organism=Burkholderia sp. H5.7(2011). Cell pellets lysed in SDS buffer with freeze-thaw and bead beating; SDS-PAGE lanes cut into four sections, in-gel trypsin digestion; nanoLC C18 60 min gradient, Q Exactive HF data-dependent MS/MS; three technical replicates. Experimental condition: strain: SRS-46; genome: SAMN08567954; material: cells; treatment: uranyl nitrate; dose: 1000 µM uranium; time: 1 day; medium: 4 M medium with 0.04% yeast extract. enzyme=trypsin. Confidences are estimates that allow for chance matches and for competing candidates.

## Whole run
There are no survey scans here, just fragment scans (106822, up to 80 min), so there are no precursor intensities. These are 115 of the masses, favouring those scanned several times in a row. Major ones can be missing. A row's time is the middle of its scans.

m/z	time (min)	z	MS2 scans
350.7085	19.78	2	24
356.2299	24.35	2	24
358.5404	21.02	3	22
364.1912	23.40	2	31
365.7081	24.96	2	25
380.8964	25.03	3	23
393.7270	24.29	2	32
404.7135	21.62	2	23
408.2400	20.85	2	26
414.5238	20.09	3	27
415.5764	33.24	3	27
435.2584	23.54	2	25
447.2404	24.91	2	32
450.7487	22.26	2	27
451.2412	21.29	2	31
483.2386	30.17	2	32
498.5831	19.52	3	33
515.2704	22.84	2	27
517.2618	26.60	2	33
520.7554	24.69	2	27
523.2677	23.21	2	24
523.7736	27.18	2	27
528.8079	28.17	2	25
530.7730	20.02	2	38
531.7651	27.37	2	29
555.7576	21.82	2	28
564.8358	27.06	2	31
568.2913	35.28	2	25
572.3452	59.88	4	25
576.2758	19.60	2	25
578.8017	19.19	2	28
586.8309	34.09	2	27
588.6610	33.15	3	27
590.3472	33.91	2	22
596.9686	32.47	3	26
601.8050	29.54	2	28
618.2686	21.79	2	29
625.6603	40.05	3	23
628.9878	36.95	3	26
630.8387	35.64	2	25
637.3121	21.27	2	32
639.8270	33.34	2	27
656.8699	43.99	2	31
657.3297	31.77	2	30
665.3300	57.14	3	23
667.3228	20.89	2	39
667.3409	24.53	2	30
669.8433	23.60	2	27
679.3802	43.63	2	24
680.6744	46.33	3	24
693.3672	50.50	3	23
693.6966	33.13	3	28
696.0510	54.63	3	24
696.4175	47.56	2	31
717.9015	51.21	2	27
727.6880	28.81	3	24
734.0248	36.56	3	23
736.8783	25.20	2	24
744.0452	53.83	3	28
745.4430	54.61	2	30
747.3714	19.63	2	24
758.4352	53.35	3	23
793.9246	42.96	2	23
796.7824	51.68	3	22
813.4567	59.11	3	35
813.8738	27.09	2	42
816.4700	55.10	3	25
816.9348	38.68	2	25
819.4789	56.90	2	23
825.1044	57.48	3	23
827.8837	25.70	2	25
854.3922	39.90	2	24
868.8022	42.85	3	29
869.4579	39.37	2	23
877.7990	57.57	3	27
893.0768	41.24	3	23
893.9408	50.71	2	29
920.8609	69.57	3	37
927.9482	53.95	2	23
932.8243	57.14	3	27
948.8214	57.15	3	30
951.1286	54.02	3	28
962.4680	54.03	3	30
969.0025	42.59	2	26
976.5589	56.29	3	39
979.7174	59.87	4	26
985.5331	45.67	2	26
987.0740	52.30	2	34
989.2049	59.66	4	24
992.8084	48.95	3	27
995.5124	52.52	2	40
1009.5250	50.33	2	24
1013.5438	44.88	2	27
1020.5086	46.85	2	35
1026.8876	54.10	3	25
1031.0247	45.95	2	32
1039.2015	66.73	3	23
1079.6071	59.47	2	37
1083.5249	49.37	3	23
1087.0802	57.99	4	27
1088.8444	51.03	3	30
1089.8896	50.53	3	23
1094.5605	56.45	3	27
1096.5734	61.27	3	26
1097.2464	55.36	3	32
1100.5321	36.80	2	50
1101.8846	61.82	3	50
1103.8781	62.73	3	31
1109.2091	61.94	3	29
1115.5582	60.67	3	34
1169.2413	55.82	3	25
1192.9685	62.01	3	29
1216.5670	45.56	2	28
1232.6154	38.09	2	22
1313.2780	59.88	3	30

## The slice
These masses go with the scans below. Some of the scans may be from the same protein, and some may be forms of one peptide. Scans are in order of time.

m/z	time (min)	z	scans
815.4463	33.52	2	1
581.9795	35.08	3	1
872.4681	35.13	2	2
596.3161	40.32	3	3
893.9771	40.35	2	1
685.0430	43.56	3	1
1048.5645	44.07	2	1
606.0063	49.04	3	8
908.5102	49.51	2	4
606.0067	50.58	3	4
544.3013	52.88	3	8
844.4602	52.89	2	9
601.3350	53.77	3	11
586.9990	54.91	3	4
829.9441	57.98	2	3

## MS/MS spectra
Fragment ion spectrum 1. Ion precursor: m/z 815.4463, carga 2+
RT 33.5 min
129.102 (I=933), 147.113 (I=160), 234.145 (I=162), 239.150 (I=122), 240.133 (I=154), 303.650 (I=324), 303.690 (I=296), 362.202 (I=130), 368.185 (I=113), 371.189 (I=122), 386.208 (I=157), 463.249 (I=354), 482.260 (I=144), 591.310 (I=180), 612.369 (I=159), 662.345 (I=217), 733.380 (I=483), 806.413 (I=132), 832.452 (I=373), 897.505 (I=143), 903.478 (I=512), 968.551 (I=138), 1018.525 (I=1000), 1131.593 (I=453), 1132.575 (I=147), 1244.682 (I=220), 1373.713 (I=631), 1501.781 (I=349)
Assigned peaks: 147.113 y1, 234.145 y2, 362.202 y4, 463.249 y5, 591.310 y6, 662.345 y7, 733.380 y8, 832.452 y9, 903.478 y10, 1018.525 y11, 1131.593 y12, 1244.682 y13, 1373.713 y14, 1501.781 y15, 386.208 b3, 612.369 b5, 897.505 b8, 968.551 b9, 129.102 y1-H2O, 239.150 b2-H2O, 240.133 b2-NH3, 482.260 b4-NH3, 371.189 internal-QEL
Best hit: KQELIDAVAAQTGASK (prob. 0.99)

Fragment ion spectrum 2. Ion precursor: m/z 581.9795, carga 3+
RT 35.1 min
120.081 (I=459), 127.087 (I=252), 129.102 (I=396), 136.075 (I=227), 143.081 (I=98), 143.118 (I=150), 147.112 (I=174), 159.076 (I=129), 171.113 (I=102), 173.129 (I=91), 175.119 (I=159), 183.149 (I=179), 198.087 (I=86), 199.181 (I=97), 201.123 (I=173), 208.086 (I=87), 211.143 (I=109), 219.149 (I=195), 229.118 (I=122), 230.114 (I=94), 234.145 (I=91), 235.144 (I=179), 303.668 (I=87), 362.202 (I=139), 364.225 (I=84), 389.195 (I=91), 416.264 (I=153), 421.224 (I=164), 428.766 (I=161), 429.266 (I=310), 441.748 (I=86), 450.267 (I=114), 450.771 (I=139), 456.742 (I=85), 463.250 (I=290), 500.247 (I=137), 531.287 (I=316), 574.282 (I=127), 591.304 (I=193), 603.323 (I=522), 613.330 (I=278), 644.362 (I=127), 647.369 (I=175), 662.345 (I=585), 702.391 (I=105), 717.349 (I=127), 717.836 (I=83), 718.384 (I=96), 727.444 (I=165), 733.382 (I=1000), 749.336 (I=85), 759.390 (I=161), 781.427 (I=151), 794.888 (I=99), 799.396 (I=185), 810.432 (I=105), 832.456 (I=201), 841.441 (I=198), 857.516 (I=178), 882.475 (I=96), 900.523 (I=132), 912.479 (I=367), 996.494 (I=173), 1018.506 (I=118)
Compared with scan 1, the neutral mass is about 114.04 Da heavier. Shared peaks include scan 1's y2, y4, y5, y6, y7, y8, y9 and y11. Moved by the same mass: scan 1's b3 to 500.247 (b4 here).
Assigned peaks: 147.112 y1, 234.145 y2, 362.202 y4, 463.250 y5, 591.304 y6, 662.345 y7, 733.382 y8, 832.456 y9, 1018.506 y11, 500.247 b4, 613.330 b5, 841.441 b7, 421.224 b7²⁺, 912.479 b8, 456.742 b8²⁺, 129.102 y1-H2O, 574.282 y6-NH3, 230.114 internal-TGA
Best hit: NKQELIDAVAAQTGASK (prob. 0.99)

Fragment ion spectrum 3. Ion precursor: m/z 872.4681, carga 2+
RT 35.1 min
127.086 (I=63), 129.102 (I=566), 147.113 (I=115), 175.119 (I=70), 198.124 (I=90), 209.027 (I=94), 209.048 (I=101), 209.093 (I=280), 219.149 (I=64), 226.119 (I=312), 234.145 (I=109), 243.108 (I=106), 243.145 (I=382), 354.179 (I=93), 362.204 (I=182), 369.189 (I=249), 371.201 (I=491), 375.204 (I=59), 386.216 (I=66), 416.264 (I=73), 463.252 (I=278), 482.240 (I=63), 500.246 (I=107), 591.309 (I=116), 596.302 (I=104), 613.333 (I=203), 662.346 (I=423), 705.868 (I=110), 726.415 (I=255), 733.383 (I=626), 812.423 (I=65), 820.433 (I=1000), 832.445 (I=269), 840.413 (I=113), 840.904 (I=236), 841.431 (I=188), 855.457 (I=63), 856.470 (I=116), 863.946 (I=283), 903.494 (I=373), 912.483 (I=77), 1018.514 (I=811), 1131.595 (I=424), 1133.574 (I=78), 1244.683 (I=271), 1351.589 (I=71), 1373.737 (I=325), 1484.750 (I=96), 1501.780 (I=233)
Same neutral mass as scan 2, at another charge and at about the same time. The peaks in common include that scan's y2, y4, y5, y6, y7, y8, y9 and y11.
Assigned peaks: 147.113 y1, 234.145 y2, 362.204 y4, 463.252 y5, 591.309 y6, 662.346 y7, 733.383 y8, 832.445 y9, 903.494 y10, 1018.514 y11, 1131.595 y12, 1244.683 y13, 1373.737 y14, 1501.780 y15, 243.145 b2, 371.201 b3, 500.246 b4, 613.333 b5, 726.415 b6, 841.431 b7, 912.483 b8, 129.102 y1-H2O, 1484.750 y15-NH3, 226.119 b2-NH3, 354.179 b3-NH3, 482.240 b4-H2O, 596.302 b5-NH3, 863.946 prec-NH3²⁺
Best hit: NKQELIDAVAAQTGASK (prob. 0.99)

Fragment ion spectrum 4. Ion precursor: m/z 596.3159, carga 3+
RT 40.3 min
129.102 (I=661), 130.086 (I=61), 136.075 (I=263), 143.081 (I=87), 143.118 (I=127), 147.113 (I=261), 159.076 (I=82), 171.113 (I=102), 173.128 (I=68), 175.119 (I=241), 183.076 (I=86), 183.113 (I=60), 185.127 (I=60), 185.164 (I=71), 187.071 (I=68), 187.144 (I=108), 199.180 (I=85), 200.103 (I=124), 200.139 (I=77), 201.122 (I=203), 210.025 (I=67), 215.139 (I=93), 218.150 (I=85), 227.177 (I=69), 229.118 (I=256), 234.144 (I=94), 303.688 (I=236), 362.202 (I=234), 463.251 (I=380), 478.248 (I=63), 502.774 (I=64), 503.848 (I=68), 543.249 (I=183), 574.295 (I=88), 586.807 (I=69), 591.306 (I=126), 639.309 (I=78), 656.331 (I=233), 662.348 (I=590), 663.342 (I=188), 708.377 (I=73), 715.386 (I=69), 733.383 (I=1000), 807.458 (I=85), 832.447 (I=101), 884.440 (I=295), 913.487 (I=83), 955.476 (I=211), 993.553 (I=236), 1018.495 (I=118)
Compared with scan 3, this peptide measures about 43.00 Da heavier. The peaks in common include that scan's y1, y2, y4, y5, y6, y7, y8 and y9. Shifted by that mass: scan 3's b4 to 543.249, b5 to 656.331, b7 to 884.440, b8 to 955.476.
Assigned peaks: 147.113 y1, 234.144 y2, 362.202 y4, 463.251 y5, 591.306 y6, 662.348 y7, 733.383 y8, 832.447 y9, 543.249 b4, 656.331 b5, 884.440 b7, 955.476 b8, 478.248 b8²⁺, 129.102 y1-H2O, 130.086 y1-NH3, 715.386 y8-H2O, 639.309 b5-NH3, 143.081 internal-AA, 143.118 internal-AV-CO, 159.076 internal-TG, 171.113 internal-AV, 187.071 internal-DA, 199.180 internal-LI-CO, 200.103 internal-AQ, 201.122 internal-ID-CO, 227.177 internal-LI, 229.118 internal-ID
Best hit: [+43.0058]-NKQELIDAVAAQTGASK (prob. 0.60); alternatively NK[+43.0058]QELIDAVAAQTGASK (prob. 0.20)

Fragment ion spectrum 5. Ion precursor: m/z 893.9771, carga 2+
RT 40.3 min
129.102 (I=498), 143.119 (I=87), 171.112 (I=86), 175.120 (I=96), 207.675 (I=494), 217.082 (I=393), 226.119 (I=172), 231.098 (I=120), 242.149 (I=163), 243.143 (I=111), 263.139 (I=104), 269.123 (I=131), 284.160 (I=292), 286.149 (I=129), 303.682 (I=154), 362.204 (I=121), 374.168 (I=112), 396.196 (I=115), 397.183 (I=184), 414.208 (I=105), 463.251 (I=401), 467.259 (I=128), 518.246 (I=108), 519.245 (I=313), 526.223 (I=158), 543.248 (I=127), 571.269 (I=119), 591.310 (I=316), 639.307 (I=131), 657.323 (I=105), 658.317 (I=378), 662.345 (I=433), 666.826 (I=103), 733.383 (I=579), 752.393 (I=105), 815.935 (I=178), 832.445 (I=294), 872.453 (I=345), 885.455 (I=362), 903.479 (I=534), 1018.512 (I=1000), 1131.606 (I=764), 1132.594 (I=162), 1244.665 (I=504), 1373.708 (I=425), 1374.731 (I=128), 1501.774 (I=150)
Against scan 3, this peptide measures about 43.02 Da heavier. Shared peaks include that scan's y8, y9, y10, y11, y12, y13, y14 and y15.
Assigned peaks: 362.204 y4, 463.251 y5, 591.310 y6, 662.345 y7, 733.383 y8, 832.445 y9, 903.479 y10, 1018.512 y11, 1131.606 y12, 1244.665 y13, 1373.708 y14, 1501.774 y15, 286.149 b2, 414.208 b3, 543.248 b4, 129.102 y1-H2O, 269.123 b2-NH3, 396.196 b3-H2O, 397.183 b3-NH3, 526.223 b4-NH3, 639.307 b5-NH3, 752.393 b6-NH3, 885.455 prec-NH3²⁺, 143.119 internal-AV-CO, 171.112 internal-AV, 242.149 internal-AVA
Best hit: NK[+43.0058]QELIDAVAAQTGASK (prob. 0.90)

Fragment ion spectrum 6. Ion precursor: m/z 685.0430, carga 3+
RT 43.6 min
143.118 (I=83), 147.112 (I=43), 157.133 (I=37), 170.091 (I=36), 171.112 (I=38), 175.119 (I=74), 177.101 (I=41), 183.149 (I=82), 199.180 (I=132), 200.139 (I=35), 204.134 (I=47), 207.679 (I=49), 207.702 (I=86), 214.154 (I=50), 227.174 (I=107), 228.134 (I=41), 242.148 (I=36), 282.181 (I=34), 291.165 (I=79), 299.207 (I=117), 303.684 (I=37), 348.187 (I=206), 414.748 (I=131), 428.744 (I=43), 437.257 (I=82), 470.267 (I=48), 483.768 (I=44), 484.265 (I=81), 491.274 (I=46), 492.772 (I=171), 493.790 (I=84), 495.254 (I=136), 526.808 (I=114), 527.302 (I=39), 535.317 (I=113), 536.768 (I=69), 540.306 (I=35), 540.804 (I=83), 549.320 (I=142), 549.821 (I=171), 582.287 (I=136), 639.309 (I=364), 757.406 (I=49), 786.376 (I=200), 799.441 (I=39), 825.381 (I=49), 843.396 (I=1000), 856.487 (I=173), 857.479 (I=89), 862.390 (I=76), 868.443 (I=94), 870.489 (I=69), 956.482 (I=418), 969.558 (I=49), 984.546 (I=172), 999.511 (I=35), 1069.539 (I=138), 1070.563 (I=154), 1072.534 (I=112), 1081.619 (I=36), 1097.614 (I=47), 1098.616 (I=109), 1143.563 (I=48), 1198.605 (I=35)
Assigned peaks: 147.112 y1, 204.134 y2, 291.165 y3, 348.187 y4, 495.254 y5, 582.287 y6, 639.309 y7, 786.376 y8, 843.396 y9, 956.482 y10, 200.139 b2, 299.207 b3, 856.487 b9, 428.744 b9²⁺, 984.546 b10, 492.772 b10²⁺, 549.320 b11²⁺, 825.381 y9-H2O, 282.181 b3-NH3, 483.768 b10-H2O²⁺, 484.265 b10-NH3²⁺, 540.306 b11-H2O²⁺, 540.804 b11-NH3²⁺, 143.118 internal-AV-CO, 171.112 internal-AV, 199.180 internal-LI-CO, 214.154 internal-QL-CO, 227.174 internal-LI, 228.134 internal-VQ, 242.148 internal-QL, 549.821 b11²⁺ iso1
Best hit: KAVSKGDAVQLIGFGSFGSGK (prob. 0.99)

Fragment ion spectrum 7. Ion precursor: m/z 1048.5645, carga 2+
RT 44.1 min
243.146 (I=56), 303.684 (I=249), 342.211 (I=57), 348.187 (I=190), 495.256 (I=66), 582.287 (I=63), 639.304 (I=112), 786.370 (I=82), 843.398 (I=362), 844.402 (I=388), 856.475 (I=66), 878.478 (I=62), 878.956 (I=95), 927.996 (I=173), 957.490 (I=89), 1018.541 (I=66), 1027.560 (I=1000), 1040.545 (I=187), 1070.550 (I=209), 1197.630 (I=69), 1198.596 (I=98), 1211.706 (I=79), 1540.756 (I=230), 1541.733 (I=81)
Relative to scan 6, this peptide measures about 43.01 Da heavier. Recurring here: scan 6's y4, y5, y6, y7, y8 and y9. Moved by the same mass: scan 6's b2 to 243.146, b3 to 342.211, b10 to 1027.560.
Assigned peaks: 348.187 y4, 495.256 y5, 582.287 y6, 639.304 y7, 786.370 y8, 843.398 y9, 1197.630 y12, 243.146 b2, 342.211 b3, 1027.560 b10, 844.402 y9 iso1
Best hit: [+43.0058]-KAVSKGDAVQLIGFGSFGSGK (prob. 0.50); alternatively K[+43.0058]AVSKGDAVQLIGFGSFGSGK (prob. 0.35)

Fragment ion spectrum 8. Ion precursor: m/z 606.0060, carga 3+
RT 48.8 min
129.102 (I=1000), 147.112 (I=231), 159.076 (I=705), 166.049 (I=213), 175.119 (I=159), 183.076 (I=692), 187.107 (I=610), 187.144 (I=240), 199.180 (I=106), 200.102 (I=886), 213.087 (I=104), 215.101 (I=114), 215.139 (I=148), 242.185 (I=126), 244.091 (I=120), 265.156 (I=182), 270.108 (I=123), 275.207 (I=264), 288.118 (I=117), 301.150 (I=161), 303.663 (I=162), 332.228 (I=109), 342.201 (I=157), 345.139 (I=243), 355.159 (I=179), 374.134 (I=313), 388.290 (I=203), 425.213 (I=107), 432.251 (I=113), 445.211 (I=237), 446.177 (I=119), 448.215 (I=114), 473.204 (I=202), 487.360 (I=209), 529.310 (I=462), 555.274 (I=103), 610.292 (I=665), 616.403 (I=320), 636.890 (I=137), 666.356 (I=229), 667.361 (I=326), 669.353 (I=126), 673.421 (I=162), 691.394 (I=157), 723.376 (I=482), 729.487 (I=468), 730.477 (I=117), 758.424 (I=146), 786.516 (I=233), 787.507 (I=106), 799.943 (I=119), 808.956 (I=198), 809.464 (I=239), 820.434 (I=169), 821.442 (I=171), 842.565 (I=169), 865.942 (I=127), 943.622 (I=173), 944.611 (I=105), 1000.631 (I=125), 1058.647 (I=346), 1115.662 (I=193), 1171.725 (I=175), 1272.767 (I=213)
Assigned peaks: 147.112 y1, 275.207 y2, 388.290 y3, 487.360 y4, 616.403 y5, 729.487 y6, 842.565 y7, 943.622 y8, 1058.647 y9, 1171.725 y10, 1272.767 y11, 636.890 y11²⁺, 758.424 y13²⁺, 808.956 y14²⁺, 200.102 b2, 301.150 b3, 129.102 y1-H2O, 799.943 y14-H2O²⁺, 183.076 b2-NH3, 342.201 internal-LEV, 345.139 internal-TGE[+57.0215], 809.464 y14²⁺ iso1
Best hit: AQTGE[+57.0215]TLDTLLEVIKK (prob. 0.75)

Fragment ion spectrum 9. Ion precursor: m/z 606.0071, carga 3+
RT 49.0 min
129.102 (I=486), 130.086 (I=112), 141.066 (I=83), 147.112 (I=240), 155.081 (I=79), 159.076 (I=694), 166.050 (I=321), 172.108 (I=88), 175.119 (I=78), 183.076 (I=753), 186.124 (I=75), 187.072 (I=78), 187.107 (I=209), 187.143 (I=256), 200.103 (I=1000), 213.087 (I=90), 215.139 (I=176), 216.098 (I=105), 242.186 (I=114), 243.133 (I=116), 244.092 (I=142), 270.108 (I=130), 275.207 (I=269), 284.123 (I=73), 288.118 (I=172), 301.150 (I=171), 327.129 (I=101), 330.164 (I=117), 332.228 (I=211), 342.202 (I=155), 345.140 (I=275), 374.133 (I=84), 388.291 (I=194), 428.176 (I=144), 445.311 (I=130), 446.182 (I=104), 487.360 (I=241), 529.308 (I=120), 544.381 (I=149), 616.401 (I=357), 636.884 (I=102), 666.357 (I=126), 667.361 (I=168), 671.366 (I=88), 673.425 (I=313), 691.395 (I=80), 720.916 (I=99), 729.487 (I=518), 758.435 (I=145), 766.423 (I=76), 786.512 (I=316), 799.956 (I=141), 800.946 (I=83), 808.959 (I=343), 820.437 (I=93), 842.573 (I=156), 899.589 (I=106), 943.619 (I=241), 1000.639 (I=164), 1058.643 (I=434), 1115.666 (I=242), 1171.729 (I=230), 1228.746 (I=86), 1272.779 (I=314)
Assigned peaks: 147.112 y1, 275.207 y2, 388.291 y3, 487.360 y4, 616.401 y5, 729.487 y6, 842.573 y7, 943.619 y8, 1058.643 y9, 1171.729 y10, 1272.779 y11, 758.435 y13²⁺, 808.959 y14²⁺, 200.103 b2, 301.150 b3, 129.102 y1-H2O, 130.086 y1-NH3, 720.916 y12-H2O²⁺, 799.956 y14-H2O²⁺, 183.076 b2-NH3, 284.123 b3-NH3, 172.108 a2, 141.066 internal-TG-H2O, 159.076 internal-TG, 187.143 internal-TL-CO, 215.139 internal-TL, 216.098 internal-GE[+57.0215]-CO, 242.186 internal-IK, 243.133 internal-LE, 244.092 internal-GE[+57.0215], 270.108 internal-E[+57.0215]T-H2O, 288.118 internal-E[+57.0215]T, 327.129 internal-TGE[+57.0215]-H2O, 330.164 internal-TLD, 342.202 internal-LEV, 345.140 internal-TGE[+57.0215]
Best hit: AQTGE[+57.0215]TLDTLLEVIKK (prob. 0.70)

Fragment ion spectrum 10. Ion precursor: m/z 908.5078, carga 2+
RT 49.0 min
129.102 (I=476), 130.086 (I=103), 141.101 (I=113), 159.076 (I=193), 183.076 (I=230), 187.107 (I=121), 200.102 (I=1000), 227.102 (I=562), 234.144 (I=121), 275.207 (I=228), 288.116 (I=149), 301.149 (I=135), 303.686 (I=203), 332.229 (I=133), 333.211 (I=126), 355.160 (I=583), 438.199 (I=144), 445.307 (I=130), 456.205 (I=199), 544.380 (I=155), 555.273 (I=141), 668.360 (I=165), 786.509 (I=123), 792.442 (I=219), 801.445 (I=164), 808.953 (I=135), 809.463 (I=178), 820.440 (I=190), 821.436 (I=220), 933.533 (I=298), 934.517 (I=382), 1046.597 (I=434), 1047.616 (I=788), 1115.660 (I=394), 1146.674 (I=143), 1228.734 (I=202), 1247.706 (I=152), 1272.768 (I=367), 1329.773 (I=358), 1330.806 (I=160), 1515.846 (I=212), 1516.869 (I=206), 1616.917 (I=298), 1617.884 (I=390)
Assigned peaks: 332.229 y2, 445.307 y3, 544.380 y4, 786.509 y6, 1115.660 y9, 1228.734 y10, 1329.773 y11, 1515.846 y13, 1616.917 y14, 808.953 y14²⁺, 200.102 b2, 301.149 b3, 129.102 y1-H2O, 130.086 y1-NH3, 183.076 b2-NH3, 288.116 internal-TGE
Best hit: AQTGETLDTLLEVIK[+57.0215]K (prob. 0.70)

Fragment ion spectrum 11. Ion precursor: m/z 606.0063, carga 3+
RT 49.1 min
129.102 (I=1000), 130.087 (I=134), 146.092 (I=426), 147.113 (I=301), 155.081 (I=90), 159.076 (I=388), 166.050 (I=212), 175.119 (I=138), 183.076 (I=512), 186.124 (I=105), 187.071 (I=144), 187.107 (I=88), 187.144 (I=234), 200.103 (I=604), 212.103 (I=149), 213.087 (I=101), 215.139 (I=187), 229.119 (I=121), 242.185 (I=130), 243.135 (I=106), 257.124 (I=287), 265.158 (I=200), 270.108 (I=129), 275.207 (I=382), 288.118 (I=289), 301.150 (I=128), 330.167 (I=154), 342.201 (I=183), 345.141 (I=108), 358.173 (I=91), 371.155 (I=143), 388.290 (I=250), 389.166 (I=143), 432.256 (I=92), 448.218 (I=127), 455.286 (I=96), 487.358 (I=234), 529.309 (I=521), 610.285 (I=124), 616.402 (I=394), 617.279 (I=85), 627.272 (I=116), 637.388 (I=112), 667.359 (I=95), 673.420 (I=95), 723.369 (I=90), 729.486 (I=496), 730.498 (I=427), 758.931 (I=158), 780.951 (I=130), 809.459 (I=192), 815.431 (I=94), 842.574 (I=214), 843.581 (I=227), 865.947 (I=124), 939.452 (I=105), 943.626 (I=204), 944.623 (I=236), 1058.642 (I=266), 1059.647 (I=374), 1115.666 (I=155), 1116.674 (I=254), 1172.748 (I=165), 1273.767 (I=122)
Assigned peaks: 147.113 y1, 275.207 y2, 388.290 y3, 487.358 y4, 616.402 y5, 729.486 y6, 842.574 y7, 1058.642 y9, 200.103 b2, 301.150 b3, 358.173 b4, 129.102 y1-H2O, 130.087 y1-NH3, 183.076 b2-NH3, 627.272 b6-H2O, 330.167 internal-TLD, 342.201 internal-LEV, 345.141 internal-TGE[+57.0215], 455.286 internal-LLEV, 843.581 y7 iso1
Best hit: AQTGE[+57.0215]TLDTLLEVIKK (prob. 0.60); alternatively AQTGETLD[+57.0215]TLLEVIKK (prob. 0.05)

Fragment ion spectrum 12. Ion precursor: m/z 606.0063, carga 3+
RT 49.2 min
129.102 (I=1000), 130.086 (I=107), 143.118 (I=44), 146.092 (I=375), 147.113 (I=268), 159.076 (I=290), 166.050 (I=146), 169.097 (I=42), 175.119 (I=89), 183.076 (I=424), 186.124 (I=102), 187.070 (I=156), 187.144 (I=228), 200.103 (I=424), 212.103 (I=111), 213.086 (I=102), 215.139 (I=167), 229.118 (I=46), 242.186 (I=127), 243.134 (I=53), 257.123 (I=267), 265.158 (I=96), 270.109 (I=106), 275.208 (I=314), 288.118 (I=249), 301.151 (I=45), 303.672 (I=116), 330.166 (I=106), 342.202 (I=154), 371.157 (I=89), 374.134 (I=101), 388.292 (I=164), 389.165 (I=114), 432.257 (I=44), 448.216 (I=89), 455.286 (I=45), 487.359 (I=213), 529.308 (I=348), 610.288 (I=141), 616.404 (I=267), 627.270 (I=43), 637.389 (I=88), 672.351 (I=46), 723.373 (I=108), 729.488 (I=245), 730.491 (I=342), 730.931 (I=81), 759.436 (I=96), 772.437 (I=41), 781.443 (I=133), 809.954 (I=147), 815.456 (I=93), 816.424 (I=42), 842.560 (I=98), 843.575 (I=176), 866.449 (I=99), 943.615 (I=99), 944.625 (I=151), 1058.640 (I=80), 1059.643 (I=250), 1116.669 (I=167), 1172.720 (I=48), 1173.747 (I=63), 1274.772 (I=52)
Assigned peaks: 147.113 y1, 275.208 y2, 388.292 y3, 487.359 y4, 616.404 y5, 729.488 y6, 842.560 y7, 943.615 y8, 1058.640 y9, 200.103 b2, 301.151 b3, 129.102 y1-H2O, 130.086 y1-NH3, 183.076 b2-NH3, 627.270 b6-H2O, 330.166 internal-TLD, 342.202 internal-LEV, 455.286 internal-LLEV
Best hit: AQTGE[+57.0215]TLDTLLEVIKK (prob. 0.65)

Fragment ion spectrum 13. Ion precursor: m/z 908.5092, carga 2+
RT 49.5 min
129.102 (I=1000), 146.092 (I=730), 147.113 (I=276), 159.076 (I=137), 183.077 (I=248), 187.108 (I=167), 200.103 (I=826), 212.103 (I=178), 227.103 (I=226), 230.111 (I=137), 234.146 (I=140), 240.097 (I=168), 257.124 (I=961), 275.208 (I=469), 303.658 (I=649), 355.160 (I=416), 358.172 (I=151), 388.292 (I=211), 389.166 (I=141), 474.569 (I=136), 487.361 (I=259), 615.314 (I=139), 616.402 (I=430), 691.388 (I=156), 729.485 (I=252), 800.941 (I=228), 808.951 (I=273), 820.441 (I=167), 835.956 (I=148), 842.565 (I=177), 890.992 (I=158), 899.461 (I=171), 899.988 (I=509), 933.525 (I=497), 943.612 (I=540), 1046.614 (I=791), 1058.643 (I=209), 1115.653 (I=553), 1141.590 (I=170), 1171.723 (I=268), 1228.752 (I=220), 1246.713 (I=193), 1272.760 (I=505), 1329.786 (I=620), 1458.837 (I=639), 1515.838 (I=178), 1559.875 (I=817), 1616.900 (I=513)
Assigned peaks: 147.113 y1, 275.208 y2, 388.292 y3, 487.361 y4, 616.402 y5, 729.485 y6, 842.565 y7, 943.612 y8, 1115.653 y9, 1228.752 y10, 1329.786 y11, 1458.837 y12, 1515.838 y13, 1616.900 y14, 808.951 y14²⁺, 200.103 b2, 358.172 b4, 129.102 y1-H2O, 183.077 b2-NH3, 899.988 prec-NH3²⁺, 159.076 internal-TG, 212.103 internal-QT-H2O, 230.111 internal-QT, 389.166 internal-TGET
Best hit: AQTGETLD[+57.0215]TLLEVIKK (prob. 0.35); alternatively AQTGE[+57.0215]TLDTLLEVIKK (prob. 0.25)

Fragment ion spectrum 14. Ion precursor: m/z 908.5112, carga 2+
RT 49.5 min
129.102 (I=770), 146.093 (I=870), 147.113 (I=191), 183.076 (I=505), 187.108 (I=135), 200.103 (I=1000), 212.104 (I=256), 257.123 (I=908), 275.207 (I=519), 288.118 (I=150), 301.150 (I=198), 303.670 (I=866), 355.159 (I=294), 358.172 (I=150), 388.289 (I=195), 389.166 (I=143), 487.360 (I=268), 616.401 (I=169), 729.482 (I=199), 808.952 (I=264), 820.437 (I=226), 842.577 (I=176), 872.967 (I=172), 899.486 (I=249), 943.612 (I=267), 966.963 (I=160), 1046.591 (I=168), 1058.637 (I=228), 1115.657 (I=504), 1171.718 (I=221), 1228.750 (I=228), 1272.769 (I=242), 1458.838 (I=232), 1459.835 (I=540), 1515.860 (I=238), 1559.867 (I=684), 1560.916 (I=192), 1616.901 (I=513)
Assigned peaks: 147.113 y1, 275.207 y2, 388.289 y3, 487.360 y4, 616.401 y5, 729.482 y6, 842.577 y7, 943.612 y8, 1058.637 y9, 1171.718 y10, 1272.769 y11, 1458.838 y12, 1515.860 y13, 1616.901 y14, 808.952 y14²⁺, 200.103 b2, 301.150 b3, 358.172 b4, 129.102 y1-H2O, 183.076 b2-NH3, 899.486 prec-H2O²⁺, 288.118 internal-E[+57.0215]T
Best hit: AQTGE[+57.0215]TLDTLLEVIKK (prob. 0.70); alternatively AQTGETLD[+57.0215]TLLEVIKK (prob. 0.15)

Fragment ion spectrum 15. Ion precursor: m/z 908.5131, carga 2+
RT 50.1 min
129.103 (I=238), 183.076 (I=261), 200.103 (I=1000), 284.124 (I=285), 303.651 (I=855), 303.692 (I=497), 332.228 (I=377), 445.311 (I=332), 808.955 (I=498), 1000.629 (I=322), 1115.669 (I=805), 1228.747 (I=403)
Assigned peaks: 332.228 y2, 445.311 y3, 1000.629 y8, 1115.669 y9, 1228.747 y10, 808.955 y14²⁺, 200.103 b2, 129.103 y1-H2O, 183.076 b2-NH3, 284.124 b3-NH3
Best hit: AQTGETLDTLLEVIK[+57.0215]K (prob. 0.40)

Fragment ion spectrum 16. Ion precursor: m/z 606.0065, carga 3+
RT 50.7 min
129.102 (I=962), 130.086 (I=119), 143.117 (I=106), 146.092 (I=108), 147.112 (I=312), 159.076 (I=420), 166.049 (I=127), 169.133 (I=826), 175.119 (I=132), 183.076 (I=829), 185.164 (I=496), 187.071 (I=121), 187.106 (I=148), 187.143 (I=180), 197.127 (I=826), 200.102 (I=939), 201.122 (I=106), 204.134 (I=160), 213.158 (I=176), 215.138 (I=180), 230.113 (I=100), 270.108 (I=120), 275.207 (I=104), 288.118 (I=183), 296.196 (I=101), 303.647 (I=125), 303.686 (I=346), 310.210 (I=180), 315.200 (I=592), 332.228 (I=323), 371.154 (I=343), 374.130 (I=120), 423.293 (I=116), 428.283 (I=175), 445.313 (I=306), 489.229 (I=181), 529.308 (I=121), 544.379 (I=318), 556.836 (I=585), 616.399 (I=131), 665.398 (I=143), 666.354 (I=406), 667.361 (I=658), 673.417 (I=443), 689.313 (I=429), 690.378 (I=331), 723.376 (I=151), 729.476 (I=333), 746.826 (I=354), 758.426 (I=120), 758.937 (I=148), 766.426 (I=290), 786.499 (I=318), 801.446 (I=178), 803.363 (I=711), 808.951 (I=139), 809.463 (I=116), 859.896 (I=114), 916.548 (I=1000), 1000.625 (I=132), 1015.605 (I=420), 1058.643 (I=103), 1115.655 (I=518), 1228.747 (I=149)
Assigned peaks: 147.112 y1, 332.228 y2, 445.313 y3, 544.379 y4, 673.417 y5, 786.499 y6, 1000.625 y8, 1115.655 y9, 1228.747 y10, 665.398 y11²⁺, 758.426 y13²⁺, 808.951 y14²⁺, 200.102 b2, 129.102 y1-H2O, 130.086 y1-NH3, 315.200 y2-NH3, 428.283 y3-NH3, 183.076 b2-NH3, 270.108 internal-TGE-H2O, 288.118 internal-TGE
Best hit: AQTGETLDTLLEVIK[+57.0215]K (prob. 0.75)

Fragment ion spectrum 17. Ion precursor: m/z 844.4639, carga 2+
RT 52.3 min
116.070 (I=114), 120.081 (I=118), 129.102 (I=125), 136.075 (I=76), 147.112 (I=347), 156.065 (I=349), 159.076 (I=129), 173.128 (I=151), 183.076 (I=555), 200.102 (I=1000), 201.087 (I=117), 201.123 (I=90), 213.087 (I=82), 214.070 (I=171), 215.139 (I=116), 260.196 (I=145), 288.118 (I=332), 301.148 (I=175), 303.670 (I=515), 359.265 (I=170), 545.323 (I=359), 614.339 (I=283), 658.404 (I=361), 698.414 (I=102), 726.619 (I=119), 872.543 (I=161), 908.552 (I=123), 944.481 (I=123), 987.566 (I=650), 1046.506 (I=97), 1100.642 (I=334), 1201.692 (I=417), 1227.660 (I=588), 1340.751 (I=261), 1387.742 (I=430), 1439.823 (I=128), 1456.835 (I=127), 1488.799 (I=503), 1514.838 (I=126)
Assigned peaks: 147.112 y1, 260.196 y2, 359.265 y3, 545.323 y4, 658.404 y5, 872.543 y7, 987.566 y8, 1100.642 y9, 1201.692 y10, 1387.742 y12, 1488.799 y13, 200.102 b2, 301.148 b3, 129.102 y1-H2O, 183.076 b2-NH3, 159.076 internal-TG, 215.139 internal-TL, 288.118 internal-TGE
Best hit: AQTGETLDTLLE[+57.0215]VIK (prob. 0.90)

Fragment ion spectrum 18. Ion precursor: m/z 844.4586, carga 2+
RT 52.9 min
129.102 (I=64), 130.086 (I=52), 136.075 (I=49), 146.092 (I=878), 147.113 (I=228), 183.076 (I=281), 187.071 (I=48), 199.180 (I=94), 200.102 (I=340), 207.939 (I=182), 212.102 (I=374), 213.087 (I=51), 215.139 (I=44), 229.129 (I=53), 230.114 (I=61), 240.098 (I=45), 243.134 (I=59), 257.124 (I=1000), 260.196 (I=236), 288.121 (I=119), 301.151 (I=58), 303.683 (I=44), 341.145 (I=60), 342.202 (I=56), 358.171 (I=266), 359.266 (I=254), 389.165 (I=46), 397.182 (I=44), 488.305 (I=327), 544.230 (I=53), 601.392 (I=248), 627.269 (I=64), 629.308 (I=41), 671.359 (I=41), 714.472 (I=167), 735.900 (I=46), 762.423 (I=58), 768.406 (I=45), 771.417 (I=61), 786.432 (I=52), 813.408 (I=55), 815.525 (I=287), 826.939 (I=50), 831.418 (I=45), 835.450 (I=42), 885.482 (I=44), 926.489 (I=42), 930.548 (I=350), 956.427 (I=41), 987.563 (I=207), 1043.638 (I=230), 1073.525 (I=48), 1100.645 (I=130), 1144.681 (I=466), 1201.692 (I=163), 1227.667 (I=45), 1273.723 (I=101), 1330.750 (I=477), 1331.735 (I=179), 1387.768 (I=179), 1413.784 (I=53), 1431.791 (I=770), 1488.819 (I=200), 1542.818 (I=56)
The same precursor as scan 17. A modification may sit on another residue here, which would move the fragments between the two sites. Shared peaks include that scan's y1, y2 and y3.
Assigned peaks: 147.113 y1, 260.196 y2, 359.266 y3, 488.305 y4, 601.392 y5, 714.472 y6, 815.525 y7, 930.548 y8, 1043.638 y9, 1144.681 y10, 1273.723 y11, 1330.750 y12, 1431.791 y13, 257.124 b2, 358.171 b3, 544.230 b5, 129.102 y1-H2O, 130.086 y1-NH3, 1413.784 y13-H2O, 1542.818 y14-NH3, 771.417 y14-H2O²⁺, 240.098 b2-NH3, 341.145 b3-NH3, 397.182 b4-H2O, 627.269 b6-H2O, 956.427 b9-H2O, 229.129 a2, 835.450 prec-H2O²⁺, 187.071 internal-GE, 212.102 internal-QT-H2O, 215.139 internal-TL, 230.114 internal-QT, 243.134 internal-LE, 288.121 internal-TGE, 342.202 internal-LEV, 389.165 internal-TGET
Best hit: [+57.0215]-AQTGETLDTLLEVIK (prob. 0.60)

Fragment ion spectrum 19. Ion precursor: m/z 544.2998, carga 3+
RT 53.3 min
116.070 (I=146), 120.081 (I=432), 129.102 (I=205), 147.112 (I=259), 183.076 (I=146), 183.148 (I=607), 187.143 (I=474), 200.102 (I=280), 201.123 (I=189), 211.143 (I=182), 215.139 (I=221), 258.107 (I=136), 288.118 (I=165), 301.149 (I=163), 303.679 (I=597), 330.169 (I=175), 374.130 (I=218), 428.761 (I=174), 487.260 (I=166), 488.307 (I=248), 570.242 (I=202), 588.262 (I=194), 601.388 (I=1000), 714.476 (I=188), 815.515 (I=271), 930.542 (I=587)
Against scan 17, the neutral mass is about 57.04 Da lighter. The peaks in common include scan 17's b2, b3 and y1. Moved by the same mass: scan 17's y7 to 815.515, y8 to 930.542.
Assigned peaks: 147.112 y1, 488.307 y4, 601.388 y5, 714.476 y6, 815.515 y7, 930.542 y8, 200.102 b2, 301.149 b3, 588.262 b6, 129.102 y1-H2O, 183.076 b2-NH3, 570.242 b6-H2O, 187.143 internal-TL-CO, 215.139 internal-TL, 288.118 internal-TGE
Best hit: AQTGETLDTLLEVIK (prob. 0.99)

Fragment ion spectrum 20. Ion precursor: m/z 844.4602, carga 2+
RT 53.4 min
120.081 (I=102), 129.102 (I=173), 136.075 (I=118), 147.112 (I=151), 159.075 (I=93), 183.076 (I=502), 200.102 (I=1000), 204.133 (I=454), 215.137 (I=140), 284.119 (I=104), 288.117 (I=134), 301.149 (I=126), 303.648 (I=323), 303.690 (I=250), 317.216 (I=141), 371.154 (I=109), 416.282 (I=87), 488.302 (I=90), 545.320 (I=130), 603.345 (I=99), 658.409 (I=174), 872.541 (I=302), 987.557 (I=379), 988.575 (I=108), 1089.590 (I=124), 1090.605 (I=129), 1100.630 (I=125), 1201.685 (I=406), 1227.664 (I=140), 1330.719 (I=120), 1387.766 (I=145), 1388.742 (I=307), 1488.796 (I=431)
Assigned peaks: nothing assigned
Best hit: no confident match

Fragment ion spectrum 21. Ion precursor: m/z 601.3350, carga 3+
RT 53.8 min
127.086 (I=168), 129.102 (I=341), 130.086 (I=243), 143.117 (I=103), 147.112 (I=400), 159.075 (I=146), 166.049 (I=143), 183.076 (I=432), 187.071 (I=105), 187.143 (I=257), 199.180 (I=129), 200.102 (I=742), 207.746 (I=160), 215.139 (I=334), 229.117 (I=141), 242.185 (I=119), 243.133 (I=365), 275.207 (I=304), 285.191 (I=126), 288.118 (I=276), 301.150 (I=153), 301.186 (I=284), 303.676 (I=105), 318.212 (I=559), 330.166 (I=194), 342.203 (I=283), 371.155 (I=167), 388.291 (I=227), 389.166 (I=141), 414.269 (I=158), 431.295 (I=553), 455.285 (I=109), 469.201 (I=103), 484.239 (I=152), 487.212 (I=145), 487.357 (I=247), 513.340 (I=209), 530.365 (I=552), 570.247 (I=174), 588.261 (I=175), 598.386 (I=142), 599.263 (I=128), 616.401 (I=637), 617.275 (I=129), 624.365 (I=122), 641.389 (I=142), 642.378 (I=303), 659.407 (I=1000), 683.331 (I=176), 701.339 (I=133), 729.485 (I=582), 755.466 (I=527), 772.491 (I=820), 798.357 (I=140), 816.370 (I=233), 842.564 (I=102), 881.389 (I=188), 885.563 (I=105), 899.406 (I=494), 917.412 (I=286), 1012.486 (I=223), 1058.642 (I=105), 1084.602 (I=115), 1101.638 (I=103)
Against scan 17, the neutral mass is about 114.07 Da heavier. Recurring here: scan 17's b2, b3 and y1. Moved by the same mass: that scan's y4 to 659.407 (y5 here), y5 to 772.491 (y6 here), y8 to 1101.638 (y9 here).
Assigned peaks: 147.112 y1, 318.212 y2, 431.295 y3, 530.365 y4, 659.407 y5, 772.491 y6, 885.563 y7, 1101.638 y9, 200.102 b2, 301.150 b3, 487.212 b5, 588.261 b6, 701.339 b7, 816.370 b8, 917.412 b9, 129.102 y1-H2O, 130.086 y1-NH3, 301.186 y2-NH3, 414.269 y3-NH3, 513.340 y4-NH3, 641.389 y5-H2O, 642.378 y5-NH3, 755.466 y6-NH3, 183.076 b2-NH3, 469.201 b5-H2O, 570.247 b6-H2O, 683.331 b7-H2O, 798.357 b8-H2O, 899.406 b9-H2O, 1012.486 b10-H2O, 159.075 internal-TG, 187.071 internal-GE, 187.143 internal-TL-CO, 215.139 internal-TL, 229.117 internal-LD, 243.133 internal-LE, 285.191 internal-IK[+43.0058], 288.118 internal-TGE, 330.166 internal-TLD, 342.203 internal-LEV, 389.166 internal-TGET, 455.285 internal-LLEV
Best hit: AQTGETLDTLLEVIK[+43.0058]K (prob. 0.90)

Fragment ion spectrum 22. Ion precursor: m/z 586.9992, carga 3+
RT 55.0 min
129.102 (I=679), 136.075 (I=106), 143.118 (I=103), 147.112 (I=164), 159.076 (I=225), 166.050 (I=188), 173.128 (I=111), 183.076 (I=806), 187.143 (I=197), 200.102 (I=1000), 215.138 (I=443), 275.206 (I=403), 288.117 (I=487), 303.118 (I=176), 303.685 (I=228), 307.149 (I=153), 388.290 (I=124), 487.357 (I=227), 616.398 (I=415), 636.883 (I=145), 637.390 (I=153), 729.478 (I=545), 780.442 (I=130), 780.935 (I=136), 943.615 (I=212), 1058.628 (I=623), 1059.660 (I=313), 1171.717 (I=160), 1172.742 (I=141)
Compared with scan 21, this peptide measures about 43.01 Da lighter. Shared peaks include scan 21's b2 and y1. Moved by the same mass: scan 21's y2 to 275.206, y3 to 388.290, y4 to 487.357, y5 to 616.398, y6 to 729.478.
Assigned peaks: 147.112 y1, 275.206 y2, 388.290 y3, 487.357 y4, 616.398 y5, 729.478 y6, 943.615 y8, 1171.717 y10, 636.883 y11²⁺, 780.442 y14²⁺, 200.102 b2, 129.102 y1-H2O, 183.076 b2-NH3, 159.076 internal-TG, 187.143 internal-TL-CO, 215.138 internal-TL, 288.117 internal-TGE, 637.390 y11²⁺ iso1
Best hit: AQTGETLDTLLEVIKK (prob. 0.99)

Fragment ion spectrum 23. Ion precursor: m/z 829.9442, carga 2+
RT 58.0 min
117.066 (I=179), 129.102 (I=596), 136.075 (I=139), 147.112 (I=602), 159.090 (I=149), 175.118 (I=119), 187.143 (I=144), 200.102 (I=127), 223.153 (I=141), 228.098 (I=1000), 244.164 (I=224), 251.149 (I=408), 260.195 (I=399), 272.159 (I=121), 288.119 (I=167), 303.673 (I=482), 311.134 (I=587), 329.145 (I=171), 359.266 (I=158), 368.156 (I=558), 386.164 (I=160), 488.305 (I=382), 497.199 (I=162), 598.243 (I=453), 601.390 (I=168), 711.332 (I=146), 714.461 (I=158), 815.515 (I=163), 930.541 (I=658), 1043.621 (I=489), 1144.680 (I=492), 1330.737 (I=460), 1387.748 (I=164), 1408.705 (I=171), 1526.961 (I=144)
Compared with scan 19, the neutral mass is about 28.00 Da heavier. The peaks in common include scan 19's y1, y4, y5, y6, y7 and y8. Moved by the same mass: scan 19's b2 to 228.098, b3 to 329.145.
Assigned peaks: 147.112 y1, 260.195 y2, 359.266 y3, 488.305 y4, 601.390 y5, 714.461 y6, 815.515 y7, 930.541 y8, 1043.621 y9, 1144.680 y10, 1330.737 y12, 228.098 b2, 329.145 b3, 386.164 b4, 129.102 y1-H2O, 311.134 b3-H2O, 368.156 b4-H2O, 497.199 b5-H2O, 598.243 b6-H2O, 711.332 b7-H2O, 200.102 a2, 288.119 internal-TGE
Best hit: [+27.9949]-AQTGETLDTLLEVIK (prob. 0.85)

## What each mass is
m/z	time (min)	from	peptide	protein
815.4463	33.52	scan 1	KQELIDAVAAQTGASK	hupB
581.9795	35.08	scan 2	NKQELIDAVAAQTGASK	hupB
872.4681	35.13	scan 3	NKQELIDAVAAQTGASK	hupB
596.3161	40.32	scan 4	[+43.0058]-NKQELIDAVAAQTGASK (site uncertain)	hupB
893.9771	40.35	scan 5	NK[+43.0058]QELIDAVAAQTGASK	hupB
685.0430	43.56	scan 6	KAVSKGDAVQLIGFGSFGSGK	hupB
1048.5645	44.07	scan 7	[+43.0058]-KAVSKGDAVQLIGFGSFGSGK (site uncertain)	hupB
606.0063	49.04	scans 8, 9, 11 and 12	AQTGE[+57.0215]TLDTLLEVIKK (uncertain)	hupB, if the peptide is right
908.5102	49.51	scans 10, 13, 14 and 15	AQTGE[+57.0215]TLDTLLEVIKK (site uncertain)	hupB
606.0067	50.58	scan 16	AQTGETLDTLLEVIK[+57.0215]K (uncertain)	hupB, if the peptide is right
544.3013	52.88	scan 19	AQTGETLDTLLEVIK	hupB
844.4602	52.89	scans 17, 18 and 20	AQTGETLDTLLE[+57.0215]VIK	hupB
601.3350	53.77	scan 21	AQTGETLDTLLEVIK[+43.0058]K	hupB
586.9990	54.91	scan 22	AQTGETLDTLLEVIKK	hupB
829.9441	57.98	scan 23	[+27.9949]-AQTGETLDTLLEVIK	hupB

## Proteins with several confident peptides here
- Scans 1, 2, 3, 4, 5, 6, 7, 14, 17, 19, 21, 22 and 23: 5 peptides of Bacterial DNA-binding family protein (hupB, A0A081V8L5, Burkholderia cepacia). These scans cover residues 2-54 of its 92 residues. Scans 8, 9, 10, 11, 12, 13, 15, 16 and 18 may belong here too.